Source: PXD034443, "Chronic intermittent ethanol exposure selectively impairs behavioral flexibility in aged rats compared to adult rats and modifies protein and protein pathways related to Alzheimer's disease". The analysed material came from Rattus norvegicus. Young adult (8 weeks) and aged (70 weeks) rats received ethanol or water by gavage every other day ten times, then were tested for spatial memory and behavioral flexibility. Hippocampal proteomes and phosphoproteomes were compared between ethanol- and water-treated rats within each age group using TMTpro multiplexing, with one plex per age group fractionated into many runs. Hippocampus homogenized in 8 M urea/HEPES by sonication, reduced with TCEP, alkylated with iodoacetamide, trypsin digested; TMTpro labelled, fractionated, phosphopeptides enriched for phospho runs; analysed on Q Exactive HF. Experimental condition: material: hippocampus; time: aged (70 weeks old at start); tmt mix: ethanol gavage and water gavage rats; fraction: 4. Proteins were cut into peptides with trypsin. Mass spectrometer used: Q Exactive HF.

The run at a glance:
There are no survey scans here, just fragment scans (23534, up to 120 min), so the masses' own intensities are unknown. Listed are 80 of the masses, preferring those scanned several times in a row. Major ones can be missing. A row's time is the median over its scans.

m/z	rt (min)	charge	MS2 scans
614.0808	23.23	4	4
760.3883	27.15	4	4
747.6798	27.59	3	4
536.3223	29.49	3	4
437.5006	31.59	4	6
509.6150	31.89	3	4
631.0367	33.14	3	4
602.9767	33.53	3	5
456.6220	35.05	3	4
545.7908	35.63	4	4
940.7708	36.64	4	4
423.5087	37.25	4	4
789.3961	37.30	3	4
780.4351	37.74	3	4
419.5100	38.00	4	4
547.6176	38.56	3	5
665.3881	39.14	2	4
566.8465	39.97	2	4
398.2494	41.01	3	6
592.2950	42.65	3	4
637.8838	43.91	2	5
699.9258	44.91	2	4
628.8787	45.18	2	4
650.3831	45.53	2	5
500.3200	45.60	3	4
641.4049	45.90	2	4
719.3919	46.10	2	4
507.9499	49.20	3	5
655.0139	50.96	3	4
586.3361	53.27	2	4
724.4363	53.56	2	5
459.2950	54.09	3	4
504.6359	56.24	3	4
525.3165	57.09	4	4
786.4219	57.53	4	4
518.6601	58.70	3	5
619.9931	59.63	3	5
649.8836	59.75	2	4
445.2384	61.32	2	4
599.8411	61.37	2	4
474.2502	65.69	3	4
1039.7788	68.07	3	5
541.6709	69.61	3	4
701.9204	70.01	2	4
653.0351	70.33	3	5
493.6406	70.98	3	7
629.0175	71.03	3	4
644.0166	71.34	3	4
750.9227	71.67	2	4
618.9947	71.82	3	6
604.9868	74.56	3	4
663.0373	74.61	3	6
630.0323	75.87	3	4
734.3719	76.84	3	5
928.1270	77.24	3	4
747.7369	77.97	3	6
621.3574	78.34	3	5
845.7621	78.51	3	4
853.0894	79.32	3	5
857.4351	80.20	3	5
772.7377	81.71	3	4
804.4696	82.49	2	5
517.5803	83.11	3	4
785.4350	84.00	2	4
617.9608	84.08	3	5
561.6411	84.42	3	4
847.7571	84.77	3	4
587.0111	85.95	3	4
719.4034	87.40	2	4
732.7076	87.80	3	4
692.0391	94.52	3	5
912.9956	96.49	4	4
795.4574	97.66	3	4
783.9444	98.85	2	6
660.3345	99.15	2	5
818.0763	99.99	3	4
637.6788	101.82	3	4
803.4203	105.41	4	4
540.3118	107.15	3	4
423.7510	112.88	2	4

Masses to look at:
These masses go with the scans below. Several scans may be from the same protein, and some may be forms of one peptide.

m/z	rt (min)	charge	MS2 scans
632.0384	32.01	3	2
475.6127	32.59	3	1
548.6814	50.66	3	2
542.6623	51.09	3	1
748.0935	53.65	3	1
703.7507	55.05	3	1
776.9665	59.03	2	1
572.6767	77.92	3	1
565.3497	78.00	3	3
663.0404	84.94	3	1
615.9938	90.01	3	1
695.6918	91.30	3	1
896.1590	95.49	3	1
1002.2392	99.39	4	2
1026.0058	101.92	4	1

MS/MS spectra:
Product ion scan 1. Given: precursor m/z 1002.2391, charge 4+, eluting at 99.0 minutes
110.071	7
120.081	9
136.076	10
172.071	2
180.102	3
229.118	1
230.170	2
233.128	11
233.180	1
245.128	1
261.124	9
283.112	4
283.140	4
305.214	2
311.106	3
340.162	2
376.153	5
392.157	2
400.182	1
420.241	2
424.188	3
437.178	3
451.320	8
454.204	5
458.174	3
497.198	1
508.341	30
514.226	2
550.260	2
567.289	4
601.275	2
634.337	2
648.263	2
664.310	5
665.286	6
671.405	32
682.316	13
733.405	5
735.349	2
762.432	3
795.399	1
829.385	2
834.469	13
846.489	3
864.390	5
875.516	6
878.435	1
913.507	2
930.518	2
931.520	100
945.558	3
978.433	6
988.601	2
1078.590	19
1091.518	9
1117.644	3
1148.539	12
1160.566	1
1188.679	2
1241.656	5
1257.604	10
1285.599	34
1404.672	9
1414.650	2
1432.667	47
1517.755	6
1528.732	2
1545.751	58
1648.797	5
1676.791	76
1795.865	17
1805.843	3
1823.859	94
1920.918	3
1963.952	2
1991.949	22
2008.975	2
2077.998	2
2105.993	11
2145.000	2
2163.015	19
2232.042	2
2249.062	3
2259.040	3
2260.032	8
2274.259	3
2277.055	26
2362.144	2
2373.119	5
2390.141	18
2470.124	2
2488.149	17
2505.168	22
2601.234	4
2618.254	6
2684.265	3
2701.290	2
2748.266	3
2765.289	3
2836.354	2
Peak identities:
m/z 451.320: y1
m/z 508.341: y2
m/z 671.405: y3
m/z 834.469: y4
m/z 931.520: y5
m/z 1078.590: y6
m/z 1241.656: y7
m/z 420.241: b1
m/z 664.310: b3
m/z 735.349: b4
m/z 864.390: b5
m/z 978.433: b6
m/z 1091.518: b7
m/z 1148.539: b8
m/z 1285.599: b9
m/z 1432.667: b10
m/z 1545.751: b11
m/z 1676.791: b12
m/z 1823.859: b13
m/z 1920.918: b14
m/z 1991.949: b15
m/z 2105.993: b16
m/z 2163.015: b17
m/z 2277.055: b18
m/z 2390.141: b19
m/z 2505.168: b20
m/z 2618.254: b21
m/z 2765.289: b22
m/z 1414.650: b10-H2O
m/z 1528.732: b11-NH3
m/z 1805.843: b13-H2O
m/z 2145.000: b17-H2O
m/z 2259.040: b18-H2O
m/z 2260.032: b18-NH3
m/z 2373.119: b19-NH3
m/z 2488.149: b20-NH3
m/z 2601.234: b21-NH3
m/z 2701.290: b22-CH4SO
m/z 2748.266: b22-NH3
m/z 1257.604: a9
m/z 1404.672: a10
m/z 1517.755: a11
m/z 1648.797: a12
m/z 1795.865: a13
m/z 1963.952: a15
m/z 2077.998: a16
m/z 2249.062: a18
m/z 2362.144: a19
m/z 172.071: internal NG
m/z 229.118: internal ID
m/z 233.128: internal PY-CO
m/z 245.128: internal FP
m/z 261.124: internal PY
m/z 283.112: internal M(ox)Y-CO
m/z 283.140: internal PAN
m/z 311.106: internal M(ox)Y
m/z 340.162: internal PANG
m/z 376.153: internal DLM(ox)
m/z 400.182: internal GNID
m/z 424.188: internal LM(ox)Y
m/z 454.204: internal PANGN
m/z 458.174: internal M(ox)YF
m/z 567.289: internal PANGNI
m/z 110.071: imm H
m/z 120.081: imm F
m/z 136.076: imm Y
m/z 305.214: tag ion
Match: (tmtpro)-DEDAENLGHFIMFPANGNIDLM(ox)YFPYYGK(tmtpro) (0.99)
From: Sodium/potassium-transporting ATPase subunit beta-2 (Atp1b2, P13638)

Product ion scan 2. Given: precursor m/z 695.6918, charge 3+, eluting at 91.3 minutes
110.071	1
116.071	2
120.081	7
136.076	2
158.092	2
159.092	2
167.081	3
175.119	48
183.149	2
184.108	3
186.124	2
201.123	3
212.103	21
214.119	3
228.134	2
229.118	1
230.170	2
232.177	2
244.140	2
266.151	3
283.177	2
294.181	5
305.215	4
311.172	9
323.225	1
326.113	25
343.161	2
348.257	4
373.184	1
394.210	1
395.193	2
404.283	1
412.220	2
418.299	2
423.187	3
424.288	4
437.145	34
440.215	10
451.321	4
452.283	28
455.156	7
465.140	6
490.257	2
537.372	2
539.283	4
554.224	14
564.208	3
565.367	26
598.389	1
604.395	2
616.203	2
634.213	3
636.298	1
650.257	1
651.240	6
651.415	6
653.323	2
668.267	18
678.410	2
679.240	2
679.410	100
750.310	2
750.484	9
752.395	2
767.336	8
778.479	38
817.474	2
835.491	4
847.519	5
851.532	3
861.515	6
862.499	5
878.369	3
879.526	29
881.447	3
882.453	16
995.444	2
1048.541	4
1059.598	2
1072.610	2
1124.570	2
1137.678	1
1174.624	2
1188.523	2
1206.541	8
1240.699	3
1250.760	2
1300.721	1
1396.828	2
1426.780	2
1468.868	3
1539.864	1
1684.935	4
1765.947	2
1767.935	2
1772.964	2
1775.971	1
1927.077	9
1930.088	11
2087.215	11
Peak identities:
m/z 175.119: y1
m/z 326.113: y2
m/z 455.156: y3
m/z 554.224: y4
m/z 668.267: y5
m/z 767.336: y6
m/z 995.444: y8
m/z 1206.541: y10
m/z 452.283: b1
m/z 565.367: b2
m/z 679.410: b3
m/z 778.479: b4
m/z 879.526: b5
m/z 158.092: y1-NH3
m/z 437.145: y3-H2O
m/z 650.257: y5-H2O
m/z 651.240: y5-NH3
m/z 750.310: y6-NH3
m/z 878.369: y7-H2O
m/z 1188.523: y10-H2O
m/z 861.515: b5-H2O
m/z 862.499: b5-NH3
m/z 1072.610: b7-H2O
m/z 1300.721: b9-H2O
m/z 424.288: a1
m/z 537.372: a2
m/z 651.415: a3
m/z 750.484: a4
m/z 851.532: a5
m/z 184.108: internal PN-CO
m/z 186.124: internal NV-CO
m/z 201.123: internal VT
m/z 212.103: internal PN
m/z 214.119: internal NV
m/z 228.134: internal LN
m/z 229.118: internal VE
m/z 311.172: internal PNV
m/z 343.161: internal NVE
m/z 412.220: internal NVTP
m/z 440.215: internal PNVE
m/z 539.283: internal PNVEV
m/z 653.323: internal PNVEVN
m/z 120.081: imm F
m/z 305.215: tag ion
Match: (tmtpro)-FLNVTPNVEVNVEC(triox)R (0.90)
From: Sodium/potassium-transporting ATPase subunit beta-2 (Atp1b2, P13638)

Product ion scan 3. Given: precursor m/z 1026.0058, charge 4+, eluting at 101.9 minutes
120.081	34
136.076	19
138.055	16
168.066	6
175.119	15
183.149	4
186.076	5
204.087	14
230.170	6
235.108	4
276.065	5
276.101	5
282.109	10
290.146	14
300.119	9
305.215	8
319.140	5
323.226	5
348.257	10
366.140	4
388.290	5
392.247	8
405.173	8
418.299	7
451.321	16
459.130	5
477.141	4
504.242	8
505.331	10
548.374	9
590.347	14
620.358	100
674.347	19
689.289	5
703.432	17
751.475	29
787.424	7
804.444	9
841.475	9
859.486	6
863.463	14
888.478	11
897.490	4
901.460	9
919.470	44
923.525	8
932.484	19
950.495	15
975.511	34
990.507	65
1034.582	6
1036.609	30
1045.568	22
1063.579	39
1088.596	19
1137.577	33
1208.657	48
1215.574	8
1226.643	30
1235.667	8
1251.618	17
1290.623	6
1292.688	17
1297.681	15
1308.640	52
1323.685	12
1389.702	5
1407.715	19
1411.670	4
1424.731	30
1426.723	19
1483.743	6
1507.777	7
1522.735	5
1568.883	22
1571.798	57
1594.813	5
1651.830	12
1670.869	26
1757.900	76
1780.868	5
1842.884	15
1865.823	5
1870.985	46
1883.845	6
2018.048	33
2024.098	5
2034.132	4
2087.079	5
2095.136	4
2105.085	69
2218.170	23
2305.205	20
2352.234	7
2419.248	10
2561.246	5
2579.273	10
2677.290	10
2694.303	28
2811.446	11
Peak identities:
m/z 175.119: y1
m/z 751.475: y4
m/z 923.525: y6
m/z 1036.609: y7
m/z 1208.657: y9
m/z 1323.685: y10
m/z 1424.731: y11
m/z 1571.798: y12
m/z 1670.869: y13
m/z 1757.900: y14
m/z 1870.985: y15
m/z 2018.048: y16
m/z 2105.085: y17
m/z 2218.170: y18
m/z 2305.205: y19
m/z 2419.248: y20
m/z 2579.273: y21
m/z 2694.303: y22
m/z 392.247: b1
m/z 505.331: b2
m/z 620.358: b3
m/z 804.444: b5
m/z 919.470: b6
m/z 990.507: b7
m/z 1137.577: b8
m/z 1251.618: b9
m/z 1308.640: b10
m/z 1407.715: b11
m/z 1522.735: b12
m/z 1883.845: b15
m/z 2677.290: b22
m/z 2087.079: y17-H2O
m/z 2561.246: y21-H2O
m/z 901.460: b6-H2O
m/z 1290.623: b10-H2O
m/z 1389.702: b11-H2O
m/z 1865.823: b15-H2O
m/z 235.108: internal SF
m/z 276.065: internal DC(cam)
m/z 282.109: internal DPS-H2O
m/z 300.119: internal DPS
m/z 319.140: internal FNG
m/z 477.141: internal DC(cam)NS
m/z 120.081: imm F
m/z 305.215: tag ion
Match: (tmtpro)-SLDPSDAFNGVDC(cam)NSLSFLSVFTDGDLGDSGK(tmtpro)R (0.99)
From: Clustered mitochondria protein homolog (Cluh, A0A0U1RRV5)

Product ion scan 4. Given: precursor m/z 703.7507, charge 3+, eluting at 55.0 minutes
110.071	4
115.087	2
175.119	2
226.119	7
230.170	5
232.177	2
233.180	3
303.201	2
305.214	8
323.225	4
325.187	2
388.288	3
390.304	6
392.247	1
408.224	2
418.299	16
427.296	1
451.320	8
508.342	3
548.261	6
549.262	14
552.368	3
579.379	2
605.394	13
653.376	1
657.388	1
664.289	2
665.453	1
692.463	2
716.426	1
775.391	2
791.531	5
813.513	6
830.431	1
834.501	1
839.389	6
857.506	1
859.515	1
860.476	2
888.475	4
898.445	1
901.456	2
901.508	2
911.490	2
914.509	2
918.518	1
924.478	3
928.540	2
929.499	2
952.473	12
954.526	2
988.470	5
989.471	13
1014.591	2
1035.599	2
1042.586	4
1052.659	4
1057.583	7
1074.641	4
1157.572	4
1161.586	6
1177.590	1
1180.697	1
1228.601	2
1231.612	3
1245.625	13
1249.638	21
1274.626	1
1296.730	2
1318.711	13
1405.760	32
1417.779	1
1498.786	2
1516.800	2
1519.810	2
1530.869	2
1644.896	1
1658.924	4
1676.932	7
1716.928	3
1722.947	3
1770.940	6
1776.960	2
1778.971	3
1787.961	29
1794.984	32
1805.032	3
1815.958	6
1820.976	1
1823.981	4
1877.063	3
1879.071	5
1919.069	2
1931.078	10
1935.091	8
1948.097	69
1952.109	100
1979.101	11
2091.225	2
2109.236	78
Peak identities:
m/z 451.320: y1
m/z 579.379: y2
m/z 692.463: y3
m/z 791.531: y4
m/z 928.540: y5
m/z 1057.583: y6
m/z 392.247: b1
m/z 1052.659: b4
m/z 1318.711: b6
m/z 1417.779: b7
m/z 1530.869: b8
m/z 1658.924: b9
m/z 2109.236: precursor
m/z 305.214: tag ion
Match: (tmtpro)-SLK(tmtpro)DEDVLQK(tmtpro) plus a sodium ion in place of a proton (+21.982 Da), site not determined (0.40) or other (0.60)
From: Very-long-chain enoyl-CoA reductase (Tecr, Q64232), if the peptide is right

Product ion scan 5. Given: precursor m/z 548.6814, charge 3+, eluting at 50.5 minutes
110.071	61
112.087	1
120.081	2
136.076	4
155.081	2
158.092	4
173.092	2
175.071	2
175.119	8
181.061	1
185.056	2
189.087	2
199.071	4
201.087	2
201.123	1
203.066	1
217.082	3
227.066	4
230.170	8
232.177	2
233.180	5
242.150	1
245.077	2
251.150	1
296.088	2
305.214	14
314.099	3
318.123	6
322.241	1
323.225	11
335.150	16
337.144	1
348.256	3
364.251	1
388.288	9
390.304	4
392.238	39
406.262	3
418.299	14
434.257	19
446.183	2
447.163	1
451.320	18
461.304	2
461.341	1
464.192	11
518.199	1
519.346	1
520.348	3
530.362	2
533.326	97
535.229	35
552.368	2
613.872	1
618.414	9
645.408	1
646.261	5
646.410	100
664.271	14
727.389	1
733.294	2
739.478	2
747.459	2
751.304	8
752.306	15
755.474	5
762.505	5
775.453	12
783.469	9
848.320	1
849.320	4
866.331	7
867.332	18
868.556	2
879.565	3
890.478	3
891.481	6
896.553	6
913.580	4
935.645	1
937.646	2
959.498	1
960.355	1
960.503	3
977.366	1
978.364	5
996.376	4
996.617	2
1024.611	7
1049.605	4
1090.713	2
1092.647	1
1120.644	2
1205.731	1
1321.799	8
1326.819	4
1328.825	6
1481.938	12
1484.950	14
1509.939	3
Peak identities: none
Match: unidentified

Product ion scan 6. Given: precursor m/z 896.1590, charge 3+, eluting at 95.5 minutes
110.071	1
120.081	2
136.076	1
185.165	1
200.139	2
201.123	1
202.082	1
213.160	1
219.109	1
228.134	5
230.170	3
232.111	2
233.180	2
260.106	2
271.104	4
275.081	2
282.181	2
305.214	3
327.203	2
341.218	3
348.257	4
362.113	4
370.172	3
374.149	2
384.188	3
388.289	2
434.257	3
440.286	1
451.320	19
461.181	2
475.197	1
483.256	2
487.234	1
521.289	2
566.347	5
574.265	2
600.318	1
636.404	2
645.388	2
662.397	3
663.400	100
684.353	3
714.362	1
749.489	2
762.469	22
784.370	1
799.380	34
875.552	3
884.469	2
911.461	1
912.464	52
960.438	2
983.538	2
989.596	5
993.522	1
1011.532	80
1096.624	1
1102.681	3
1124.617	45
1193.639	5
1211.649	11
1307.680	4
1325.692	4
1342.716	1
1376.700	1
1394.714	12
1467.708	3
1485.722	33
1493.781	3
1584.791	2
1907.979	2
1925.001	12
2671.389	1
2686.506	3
Peak identities:
m/z 451.320: y1
m/z 566.347: y2
m/z 663.400: y3
m/z 762.469: y4
m/z 875.552: y5
m/z 989.596: y6
m/z 1102.681: y7
m/z 434.257: b1
m/z 521.289: b2
m/z 684.353: b3
m/z 799.380: b4
m/z 912.464: b5
m/z 1011.532: b6
m/z 1124.617: b7
m/z 1211.649: b8
m/z 1325.692: b9
m/z 1485.722: b10
m/z 1584.791: b11
m/z 1925.001: b14
m/z 645.388: y3-H2O
m/z 993.522: b6-H2O
m/z 1193.639: b8-H2O
m/z 1307.680: b9-H2O
m/z 1467.708: b10-H2O
m/z 1907.979: b14-NH3
m/z 884.469: a5
m/z 983.538: a6
m/z 1096.624: a7
m/z 185.165: internal IV-CO
m/z 200.139: internal IN-CO
m/z 201.123: internal IS
m/z 202.082: internal SN
m/z 213.160: internal IV
m/z 228.134: internal IN
m/z 232.111: internal C(cam)V-CO
m/z 260.106: internal C(cam)V
m/z 275.081: internal NC(cam)
m/z 327.203: internal VIN
m/z 341.218: internal INL
m/z 362.113: internal SNC(cam)
m/z 374.149: internal NC(cam)V
m/z 440.286: internal VINL
m/z 461.181: internal SNC(cam)V
m/z 475.197: internal ISNC(cam)
m/z 487.234: internal NC(cam)VI
m/z 136.076: imm Y
m/z 305.214: tag ion
Match: (tmtpro)-ESYDIVISNC(cam)VINLVPDK(tmtpro) (0.99)
From: Arsenite methyltransferase (As3mt, Q8VHT6)

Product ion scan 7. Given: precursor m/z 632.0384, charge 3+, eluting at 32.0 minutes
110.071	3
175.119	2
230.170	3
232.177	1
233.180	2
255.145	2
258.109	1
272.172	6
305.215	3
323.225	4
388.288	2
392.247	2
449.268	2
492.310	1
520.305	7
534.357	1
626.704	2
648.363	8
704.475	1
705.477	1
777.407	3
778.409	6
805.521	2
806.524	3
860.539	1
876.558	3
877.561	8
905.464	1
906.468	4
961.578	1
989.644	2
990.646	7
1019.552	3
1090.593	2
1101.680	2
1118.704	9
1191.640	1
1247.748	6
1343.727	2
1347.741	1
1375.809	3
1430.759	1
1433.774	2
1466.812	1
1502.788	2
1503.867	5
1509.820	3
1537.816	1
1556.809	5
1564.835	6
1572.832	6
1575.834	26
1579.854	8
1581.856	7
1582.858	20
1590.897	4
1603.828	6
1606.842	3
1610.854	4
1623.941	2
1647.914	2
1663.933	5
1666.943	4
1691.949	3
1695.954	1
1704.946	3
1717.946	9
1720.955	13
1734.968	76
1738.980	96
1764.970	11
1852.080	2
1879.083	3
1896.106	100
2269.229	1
Peak identities:
m/z 175.119: y1
m/z 272.172: y2
m/z 704.475: y3
m/z 805.521: y4
m/z 876.558: y5
m/z 989.644: y6
m/z 392.247: b1
m/z 449.268: b2
m/z 520.305: b3
m/z 648.363: b4
m/z 777.407: b5
m/z 905.464: b6
m/z 255.145: y2-NH3
m/z 492.310: a3
m/z 305.215: tag ion
Match: (tmtpro)-SGAQEQLATK(tmtpro)PR (0.90)
From: Gap junction gamma-2 protein (Gjc2, Q80XF7)

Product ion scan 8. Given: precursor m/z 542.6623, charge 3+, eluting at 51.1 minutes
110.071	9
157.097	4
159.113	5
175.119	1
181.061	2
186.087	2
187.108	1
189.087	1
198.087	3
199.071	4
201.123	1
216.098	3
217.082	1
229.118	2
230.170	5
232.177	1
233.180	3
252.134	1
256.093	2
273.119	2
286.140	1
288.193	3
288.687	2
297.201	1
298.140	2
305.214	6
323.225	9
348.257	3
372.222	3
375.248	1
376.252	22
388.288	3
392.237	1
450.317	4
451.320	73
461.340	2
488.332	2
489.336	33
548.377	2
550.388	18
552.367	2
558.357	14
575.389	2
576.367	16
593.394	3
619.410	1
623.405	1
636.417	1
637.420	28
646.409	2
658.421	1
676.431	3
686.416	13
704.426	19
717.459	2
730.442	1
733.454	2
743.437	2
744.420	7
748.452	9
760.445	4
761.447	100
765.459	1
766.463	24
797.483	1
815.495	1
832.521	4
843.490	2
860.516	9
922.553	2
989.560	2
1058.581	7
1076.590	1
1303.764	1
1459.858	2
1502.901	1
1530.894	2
Peak identities:
m/z 451.320: y1
m/z 550.388: y2
m/z 637.420: y3
m/z 766.463: y4
m/z 922.553: y6
m/z 376.252: b1
m/z 489.336: b2
m/z 576.367: b3
m/z 704.426: b4
m/z 761.447: b5
m/z 860.516: b6
m/z 989.560: b7
m/z 1076.590: b8
m/z 619.410: y3-H2O
m/z 748.452: y4-H2O
m/z 558.357: b3-H2O
m/z 686.416: b4-H2O
m/z 743.437: b5-H2O
m/z 744.420: b5-NH3
m/z 843.490: b6-NH3
m/z 1058.581: b8-H2O
m/z 348.257: a1
m/z 461.340: a2
m/z 548.377: a3
m/z 676.431: a4
m/z 733.454: a5
m/z 832.521: a6
m/z 157.097: internal GV
m/z 159.113: internal SV-CO
m/z 186.087: internal QG
m/z 187.108: internal SV
m/z 189.087: internal ES-CO
m/z 198.087: internal SQ-H2O
m/z 199.071: internal ES-H2O
m/z 201.123: internal IS
m/z 216.098: internal SQ
m/z 217.082: internal ES
m/z 229.118: internal VE
m/z 273.119: internal SQG
m/z 286.140: internal GVE
m/z 305.214: tag ion
Match: (tmtpro)-AISQGVESVK(tmtpro) (0.99)
From: Mitochondrial import inner membrane translocase subunit TIM44 (Timm44, O35094)

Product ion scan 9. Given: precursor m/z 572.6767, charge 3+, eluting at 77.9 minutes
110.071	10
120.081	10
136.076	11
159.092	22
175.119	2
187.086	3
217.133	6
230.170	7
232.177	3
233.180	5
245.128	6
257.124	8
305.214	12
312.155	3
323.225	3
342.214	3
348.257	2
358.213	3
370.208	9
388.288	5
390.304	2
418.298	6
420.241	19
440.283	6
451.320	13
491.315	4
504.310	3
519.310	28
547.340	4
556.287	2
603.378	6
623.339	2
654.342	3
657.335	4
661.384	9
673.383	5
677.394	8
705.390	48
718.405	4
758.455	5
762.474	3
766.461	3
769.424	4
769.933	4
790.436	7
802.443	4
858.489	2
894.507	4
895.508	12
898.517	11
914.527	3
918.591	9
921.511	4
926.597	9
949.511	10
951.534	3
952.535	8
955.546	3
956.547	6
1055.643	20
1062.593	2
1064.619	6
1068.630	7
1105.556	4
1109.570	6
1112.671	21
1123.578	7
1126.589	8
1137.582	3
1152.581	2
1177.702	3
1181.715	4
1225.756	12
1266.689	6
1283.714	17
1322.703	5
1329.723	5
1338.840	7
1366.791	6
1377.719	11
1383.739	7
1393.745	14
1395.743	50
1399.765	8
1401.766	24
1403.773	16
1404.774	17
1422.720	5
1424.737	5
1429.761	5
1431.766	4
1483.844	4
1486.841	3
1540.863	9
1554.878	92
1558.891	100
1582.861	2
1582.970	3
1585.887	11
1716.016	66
Peak identities: none
Match: not identified

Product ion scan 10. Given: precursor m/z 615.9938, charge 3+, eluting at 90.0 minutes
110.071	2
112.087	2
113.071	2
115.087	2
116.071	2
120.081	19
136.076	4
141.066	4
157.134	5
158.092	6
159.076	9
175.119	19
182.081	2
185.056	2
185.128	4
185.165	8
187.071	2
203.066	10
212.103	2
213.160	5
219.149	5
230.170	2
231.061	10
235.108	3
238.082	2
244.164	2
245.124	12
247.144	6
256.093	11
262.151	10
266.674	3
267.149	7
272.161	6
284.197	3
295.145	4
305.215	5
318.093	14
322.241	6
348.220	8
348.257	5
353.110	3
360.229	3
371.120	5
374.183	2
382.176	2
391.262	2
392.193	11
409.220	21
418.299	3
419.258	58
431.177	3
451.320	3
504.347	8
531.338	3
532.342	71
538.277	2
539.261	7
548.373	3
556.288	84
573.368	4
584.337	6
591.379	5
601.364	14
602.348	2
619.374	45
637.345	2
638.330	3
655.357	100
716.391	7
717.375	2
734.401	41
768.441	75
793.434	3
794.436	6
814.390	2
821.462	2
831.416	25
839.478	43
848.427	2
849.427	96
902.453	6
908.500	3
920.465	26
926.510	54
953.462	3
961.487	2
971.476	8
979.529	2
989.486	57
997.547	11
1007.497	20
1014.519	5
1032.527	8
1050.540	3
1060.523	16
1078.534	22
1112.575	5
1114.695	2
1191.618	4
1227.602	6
Peak identities:
m/z 175.119: y1
m/z 262.151: y2
m/z 409.220: y3
m/z 556.288: y4
m/z 655.357: y5
m/z 768.441: y6
m/z 839.478: y7
m/z 926.510: y8
m/z 997.547: y9
m/z 1112.575: y10
m/z 1227.602: y11
m/z 419.258: b1
m/z 532.342: b2
m/z 619.374: b3
m/z 734.401: b4
m/z 849.427: b5
m/z 920.465: b6
m/z 1007.497: b7
m/z 1078.534: b8
m/z 1191.618: b9
m/z 158.092: y1-NH3
m/z 245.124: y2-NH3
m/z 392.193: y3-NH3
m/z 538.277: y4-H2O
m/z 539.261: y4-NH3
m/z 637.345: y5-H2O
m/z 638.330: y5-NH3
m/z 821.462: y7-H2O
m/z 908.500: y8-H2O
m/z 979.529: y9-H2O
m/z 601.364: b3-H2O
m/z 602.348: b3-NH3
m/z 716.391: b4-H2O
m/z 717.375: b4-NH3
m/z 831.416: b5-H2O
m/z 902.453: b6-H2O
m/z 989.486: b7-H2O
m/z 1060.523: b8-H2O
m/z 391.262: a1
m/z 504.347: a2
m/z 591.379: a3
m/z 1050.540: a8
m/z 141.066: internal AS-H2O
m/z 157.134: internal AL-CO
m/z 159.076: internal AS
m/z 185.056: internal SD-H2O
m/z 185.128: internal AL
m/z 185.165: internal LV-CO
m/z 187.071: internal DA
m/z 203.066: internal SD
m/z 213.160: internal LV
m/z 219.149: internal VF-CO
m/z 231.061: internal DD
m/z 235.108: internal FS
m/z 247.144: internal VF
m/z 267.149: internal FF-CO
m/z 272.161: internal SAL
m/z 284.197: internal ALV
m/z 295.145: internal FF
m/z 318.093: internal SDD
m/z 360.229: internal LVF
m/z 382.176: internal FFS
m/z 431.177: internal LSDD
m/z 112.087: imm R-NH3
m/z 120.081: imm F
m/z 305.215: tag ion
Match: (tmtpro)-NLSDDASALVFFSR (0.99)
From: Alpha-N-acetylgalactosaminidase (Naga, Q66H12)

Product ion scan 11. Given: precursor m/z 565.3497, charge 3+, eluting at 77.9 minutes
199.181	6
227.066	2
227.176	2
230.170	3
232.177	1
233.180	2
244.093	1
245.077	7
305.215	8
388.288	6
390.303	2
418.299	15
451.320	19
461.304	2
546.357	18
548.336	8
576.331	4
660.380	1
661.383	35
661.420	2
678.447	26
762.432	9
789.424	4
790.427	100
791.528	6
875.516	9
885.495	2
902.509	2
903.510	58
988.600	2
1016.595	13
Peak identities:
m/z 451.320: y1
m/z 678.447: y3
m/z 791.528: y4
m/z 418.299: b1
m/z 546.357: b2
m/z 661.383: b3
m/z 790.427: b4
m/z 903.510: b5
m/z 1016.595: b6
m/z 548.336: y2-NH3
m/z 661.420: y3-NH3
m/z 885.495: b5-H2O
m/z 390.303: a1
m/z 762.432: a4
m/z 875.516: a5
m/z 988.600: a6
m/z 199.181: internal LL-CO
m/z 227.066: internal DE-H2O
m/z 227.176: internal LL
m/z 244.093: internal QD
m/z 245.077: internal DE
m/z 305.215: tag ion
Match: (tmtpro)-LQDELLLNK(tmtpro) (0.99)
From: Liprin-alpha-3 (Ppfia3, Q91Z79)

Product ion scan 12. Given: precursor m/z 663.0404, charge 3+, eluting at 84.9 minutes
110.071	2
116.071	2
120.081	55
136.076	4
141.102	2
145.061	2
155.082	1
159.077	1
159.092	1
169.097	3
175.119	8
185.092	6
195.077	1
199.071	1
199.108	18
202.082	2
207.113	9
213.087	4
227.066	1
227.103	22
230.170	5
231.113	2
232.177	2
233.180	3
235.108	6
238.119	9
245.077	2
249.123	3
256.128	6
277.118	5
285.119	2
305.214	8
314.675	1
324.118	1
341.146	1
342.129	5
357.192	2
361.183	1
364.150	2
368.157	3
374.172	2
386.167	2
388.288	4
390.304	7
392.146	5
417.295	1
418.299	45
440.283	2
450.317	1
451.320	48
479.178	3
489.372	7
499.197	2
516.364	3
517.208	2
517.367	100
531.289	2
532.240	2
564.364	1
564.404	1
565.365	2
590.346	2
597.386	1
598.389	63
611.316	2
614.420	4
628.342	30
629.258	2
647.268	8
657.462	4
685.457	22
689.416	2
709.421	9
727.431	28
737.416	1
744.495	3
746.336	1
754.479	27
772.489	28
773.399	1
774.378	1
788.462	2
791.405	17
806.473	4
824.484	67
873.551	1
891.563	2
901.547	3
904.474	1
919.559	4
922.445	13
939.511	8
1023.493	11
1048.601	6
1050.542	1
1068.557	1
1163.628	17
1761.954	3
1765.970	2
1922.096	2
Peak identities:
m/z 451.320: y1
m/z 598.389: y2
m/z 727.431: y3
m/z 824.484: y4
m/z 939.511: y5
m/z 1068.557: y6
m/z 418.299: b1
m/z 517.367: b2
m/z 614.420: b3
m/z 685.457: b4
m/z 772.489: b5
m/z 919.559: b6
m/z 1048.601: b7
m/z 1163.628: b8
m/z 709.421: y3-H2O
m/z 806.473: y4-H2O
m/z 1050.542: y6-H2O
m/z 754.479: b5-H2O
m/z 901.547: b6-H2O
m/z 390.304: a1
m/z 489.372: a2
m/z 657.462: a4
m/z 744.495: a5
m/z 891.563: a6
m/z 141.102: internal PA-CO
m/z 159.077: internal AS
m/z 169.097: internal PA
m/z 185.092: internal DP-CO
m/z 199.108: internal PE-CO
m/z 207.113: internal SF-CO
m/z 213.087: internal DP
m/z 227.066: internal ED-H2O
m/z 227.103: internal PE
m/z 235.108: internal SF
m/z 238.119: internal PAS-H2O
m/z 245.077: internal ED
m/z 249.123: internal FE-CO
m/z 256.128: internal PAS
m/z 277.118: internal FE
m/z 324.118: internal EDP-H2O
m/z 342.129: internal EDP
m/z 364.150: internal SFE
m/z 374.172: internal PEF
m/z 392.146: internal FED
m/z 479.178: internal SFED
m/z 532.240: internal PASFE
m/z 647.268: internal PASFED
m/z 120.081: imm F
m/z 305.214: tag ion
Match: (tmtpro)-LVPASFEDPEFK(tmtpro) (0.99)
From: Arginyl-tRNA--protein transferase 1 (Ate1, A0A8I6AL43)

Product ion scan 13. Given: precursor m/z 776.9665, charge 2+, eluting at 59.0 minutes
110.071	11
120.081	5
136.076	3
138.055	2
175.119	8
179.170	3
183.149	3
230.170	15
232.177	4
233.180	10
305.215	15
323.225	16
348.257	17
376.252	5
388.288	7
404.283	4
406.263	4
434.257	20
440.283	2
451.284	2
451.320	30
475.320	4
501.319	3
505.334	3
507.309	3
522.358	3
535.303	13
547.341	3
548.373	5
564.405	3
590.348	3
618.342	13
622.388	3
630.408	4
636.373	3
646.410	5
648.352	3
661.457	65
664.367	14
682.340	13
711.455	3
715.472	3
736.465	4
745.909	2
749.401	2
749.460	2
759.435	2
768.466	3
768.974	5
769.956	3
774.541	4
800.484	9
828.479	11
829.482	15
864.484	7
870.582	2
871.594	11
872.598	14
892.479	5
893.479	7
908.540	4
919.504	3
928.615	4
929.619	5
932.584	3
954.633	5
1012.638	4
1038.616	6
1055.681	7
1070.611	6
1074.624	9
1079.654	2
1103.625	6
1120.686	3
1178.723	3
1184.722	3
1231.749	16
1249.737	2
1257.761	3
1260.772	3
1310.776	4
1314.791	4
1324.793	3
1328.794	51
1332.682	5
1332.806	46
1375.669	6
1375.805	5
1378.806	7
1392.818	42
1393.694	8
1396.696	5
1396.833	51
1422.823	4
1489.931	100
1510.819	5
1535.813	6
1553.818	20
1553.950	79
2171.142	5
Peak identities:
m/z 451.320: y1
m/z 564.405: y2
m/z 661.457: y3
m/z 774.541: y4
m/z 871.594: y5
m/z 434.257: b1
m/z 535.303: b2
m/z 682.340: b3
m/z 892.479: b5
m/z 954.633: y6-CH4SO
m/z 1055.681: y7-CH4SO
m/z 618.342: b3-CH4SO
m/z 828.479: b5-CH4SO
m/z 1038.616: b7-CH4SO
m/z 406.263: a1
m/z 507.309: a2
m/z 864.484: a5
m/z 305.215: tag ion
Match: (tmtpro)-ETM(ox)PLPLK(tmtpro) (0.99)
From: Regulator of G-protein signaling 7-binding protein (Rgs7bp, Q5FVH8)

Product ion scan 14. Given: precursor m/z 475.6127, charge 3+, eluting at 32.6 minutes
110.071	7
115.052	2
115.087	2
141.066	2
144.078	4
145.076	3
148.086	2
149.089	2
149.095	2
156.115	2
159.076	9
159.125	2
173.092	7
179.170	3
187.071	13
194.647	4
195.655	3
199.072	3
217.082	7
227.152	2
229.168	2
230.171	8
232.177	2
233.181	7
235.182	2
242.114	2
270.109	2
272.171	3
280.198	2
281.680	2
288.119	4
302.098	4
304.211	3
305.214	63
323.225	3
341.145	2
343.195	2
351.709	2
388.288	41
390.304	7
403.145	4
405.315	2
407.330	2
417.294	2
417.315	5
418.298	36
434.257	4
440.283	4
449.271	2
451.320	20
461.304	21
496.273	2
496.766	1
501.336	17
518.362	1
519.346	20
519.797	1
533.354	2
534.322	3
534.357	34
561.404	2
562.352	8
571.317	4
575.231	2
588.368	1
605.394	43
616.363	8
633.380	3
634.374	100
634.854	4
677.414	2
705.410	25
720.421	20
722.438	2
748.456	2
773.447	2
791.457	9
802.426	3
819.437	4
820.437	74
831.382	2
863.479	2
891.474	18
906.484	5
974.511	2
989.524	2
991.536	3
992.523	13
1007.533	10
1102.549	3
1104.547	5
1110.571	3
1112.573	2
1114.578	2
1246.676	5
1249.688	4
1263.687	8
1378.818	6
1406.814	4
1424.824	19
Peak identities:
m/z 451.320: y1
m/z 605.394: y3
m/z 863.479: y5
m/z 449.271: b2
m/z 562.352: b3
m/z 820.437: b5
m/z 974.511: b7
m/z 588.368: y3-NH3
m/z 802.426: b5-H2O
m/z 534.357: a3
m/z 1424.824: precursor
m/z 305.214: tag ion
Match: (tmtpro)-SGLEEPGK(tmtpro) (0.75) or other (0.25)
From: Liprin-alpha-3 (Ppfia3, Q91Z79), if the peptide is right

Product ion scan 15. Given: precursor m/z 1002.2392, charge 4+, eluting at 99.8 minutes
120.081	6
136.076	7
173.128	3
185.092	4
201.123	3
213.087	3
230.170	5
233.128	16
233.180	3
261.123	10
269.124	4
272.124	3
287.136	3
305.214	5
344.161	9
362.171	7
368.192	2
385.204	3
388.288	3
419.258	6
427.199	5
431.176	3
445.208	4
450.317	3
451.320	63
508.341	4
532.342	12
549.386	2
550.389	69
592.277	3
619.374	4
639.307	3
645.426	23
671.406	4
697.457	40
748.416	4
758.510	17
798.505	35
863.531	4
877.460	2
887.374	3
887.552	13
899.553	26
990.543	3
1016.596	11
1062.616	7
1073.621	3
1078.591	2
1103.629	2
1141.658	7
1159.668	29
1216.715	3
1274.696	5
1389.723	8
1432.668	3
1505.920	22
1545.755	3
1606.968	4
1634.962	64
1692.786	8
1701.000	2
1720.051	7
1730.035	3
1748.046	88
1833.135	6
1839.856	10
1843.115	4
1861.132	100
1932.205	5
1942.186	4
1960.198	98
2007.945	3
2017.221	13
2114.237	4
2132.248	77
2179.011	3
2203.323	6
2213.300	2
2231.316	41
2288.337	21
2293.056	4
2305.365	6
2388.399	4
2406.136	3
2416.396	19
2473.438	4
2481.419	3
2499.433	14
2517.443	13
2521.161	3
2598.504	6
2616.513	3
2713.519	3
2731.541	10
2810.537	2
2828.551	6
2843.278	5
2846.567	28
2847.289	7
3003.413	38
Same precursor as scan 1. A modification may sit on another residue here, which would move the fragments between the two sites. The peaks in common include that scan's b10, b11, y1, y2, y3 and y6.
Peak identities:
m/z 451.320: y1
m/z 508.341: y2
m/z 671.406: y3
m/z 1078.591: y6
m/z 1432.668: b10
m/z 1545.755: b11
m/z 1692.786: b12
m/z 1839.856: b13
m/z 2007.945: b15
m/z 2179.011: b17
m/z 2293.056: b18
m/z 2406.136: b19
m/z 2521.161: b20
m/z 120.081: imm F
m/z 136.076: imm Y
m/z 305.214: tag ion
Match: (tmtpro)-DEDAENLGHFIM(ox)FPANGNIDLMYFPYYGK(tmtpro) (0.90)
From: Sodium/potassium-transporting ATPase subunit beta-2 (Atp1b2, P13638)
Probably mixed in: (tmtpro)-NIILEEGK(tmtpro)EILVGDVGQTVDDPYTTFVK(tmtpro) (4+), giving b2 532.342, y2 550.389, b3 645.426, y3 697.457, b4 758.510, y4 798.505, b5 887.552, y5 899.553, b6 1016.596, y6 1062.616, b7 1073.621, y7 1159.668, y8 1274.696, y9 1389.723, b8 1505.920, b9 1634.962, b10 1748.046, b11 1861.132, b12 1960.198, b13 2017.221, b14 2132.248, b15 2231.316, b16 2288.337, b17 2416.396, b18 2517.443, b19 2616.513, b20 2731.541, b21 2846.567

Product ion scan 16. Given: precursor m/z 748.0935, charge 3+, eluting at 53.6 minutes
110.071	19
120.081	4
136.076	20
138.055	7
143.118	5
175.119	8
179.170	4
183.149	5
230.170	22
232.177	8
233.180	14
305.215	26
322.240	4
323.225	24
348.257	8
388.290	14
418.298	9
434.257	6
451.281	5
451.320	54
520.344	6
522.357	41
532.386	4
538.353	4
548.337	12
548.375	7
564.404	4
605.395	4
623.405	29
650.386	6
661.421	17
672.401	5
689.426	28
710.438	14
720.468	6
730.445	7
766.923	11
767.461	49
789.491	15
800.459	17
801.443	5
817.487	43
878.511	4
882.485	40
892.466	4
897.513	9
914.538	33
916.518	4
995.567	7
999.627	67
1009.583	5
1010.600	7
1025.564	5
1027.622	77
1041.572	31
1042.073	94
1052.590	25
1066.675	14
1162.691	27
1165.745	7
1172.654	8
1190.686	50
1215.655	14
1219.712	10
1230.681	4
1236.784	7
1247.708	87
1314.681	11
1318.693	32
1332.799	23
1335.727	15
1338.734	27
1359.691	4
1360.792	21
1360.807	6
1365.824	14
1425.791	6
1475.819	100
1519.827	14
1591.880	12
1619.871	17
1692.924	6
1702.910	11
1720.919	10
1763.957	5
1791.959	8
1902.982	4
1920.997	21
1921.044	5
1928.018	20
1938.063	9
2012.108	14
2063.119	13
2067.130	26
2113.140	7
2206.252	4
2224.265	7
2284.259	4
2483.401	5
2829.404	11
Peak identities:
m/z 451.320: y1
m/z 522.357: y2
m/z 623.405: y3
m/z 710.438: y4
m/z 767.461: y5
m/z 882.485: y6
m/z 995.567: y7
m/z 1052.590: y8
m/z 1215.655: y9
m/z 1425.791: y11
m/z 689.426: b3
m/z 817.487: b4
m/z 914.538: b5
m/z 1027.622: b6
m/z 1190.686: b7
m/z 1247.708: b8
m/z 1360.792: b9
m/z 1475.819: b10
m/z 766.923: b11++
m/z 1619.871: b12
m/z 1720.919: b13
m/z 1791.959: b14
m/z 605.395: y3-H2O
m/z 1763.957: y14-H2O
m/z 672.401: b3-NH3
m/z 800.459: b4-NH3
m/z 897.513: b5-NH3
m/z 1010.600: b6-NH3
m/z 1230.681: b8-NH3
m/z 1702.910: b13-H2O
m/z 532.386: a2
m/z 789.491: a4
m/z 999.627: a6
m/z 1162.691: a7
m/z 1219.712: a8
m/z 1332.799: a9
m/z 1591.880: a12
m/z 1692.924: a13
m/z 136.076: imm Y
m/z 305.215: tag ion
Match: (tmtpro)-RVEQPLYGLDGSTAK(tmtpro) (0.99)
From: Tousled-like kinase 2 (Tlk2, A0A8I5ZZQ4)

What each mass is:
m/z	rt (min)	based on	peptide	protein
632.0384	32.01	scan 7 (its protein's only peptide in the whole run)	(tmtpro)-SGAQEQLATK(tmtpro)PR	Gjc2 (rests on one peptide)
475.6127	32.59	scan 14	(tmtpro)-SGLEEPGK(tmtpro) (uncertain)	Ppfia3, if the peptide is right
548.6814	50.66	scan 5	no label	-
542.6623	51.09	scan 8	(tmtpro)-AISQGVESVK(tmtpro)	Timm44
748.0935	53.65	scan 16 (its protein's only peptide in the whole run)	(tmtpro)-RVEQPLYGLDGSTAK(tmtpro)	Tlk2 (rests on one peptide)
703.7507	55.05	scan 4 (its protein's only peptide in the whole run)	(tmtpro)-SLK(tmtpro)DEDVLQK(tmtpro) and a sodium ion in place of a proton (+21.982 Da), position not fixed by the fragments (only a guess)	Tecr, if the peptide is right (rests on one peptide)
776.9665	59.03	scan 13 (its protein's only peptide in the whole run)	(tmtpro)-ETM(ox)PLPLK(tmtpro)	Rgs7bp (rests on one peptide)
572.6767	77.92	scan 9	no label	-
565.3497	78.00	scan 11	(tmtpro)-LQDELLLNK(tmtpro)	Ppfia3
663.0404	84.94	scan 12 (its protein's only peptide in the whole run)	(tmtpro)-LVPASFEDPEFK(tmtpro)	Ate1 (rests on one peptide)
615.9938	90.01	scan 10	(tmtpro)-NLSDDASALVFFSR	Naga
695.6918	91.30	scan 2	(tmtpro)-FLNVTPNVEVNVEC(triox)R	Atp1b2
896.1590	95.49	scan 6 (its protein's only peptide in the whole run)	(tmtpro)-ESYDIVISNC(cam)VINLVPDK(tmtpro)	As3mt (rests on one peptide)
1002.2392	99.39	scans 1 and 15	(tmtpro)-DEDAENLGHFIMFPANGNIDLM(ox)YFPYYGK(tmtpro)	Atp1b2
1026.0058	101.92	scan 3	(tmtpro)-SLDPSDAFNGVDC(cam)NSLSFLSVFTDGDLGDSGK(tmtpro)R	Cluh

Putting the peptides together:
- Scans 1, 2 and 15: 2 peptides of Sodium/potassium-transporting ATPase subunit beta-2 (Atp1b2, P13638). These scans cover residues 205-233 and 248-262 of its 290 residues.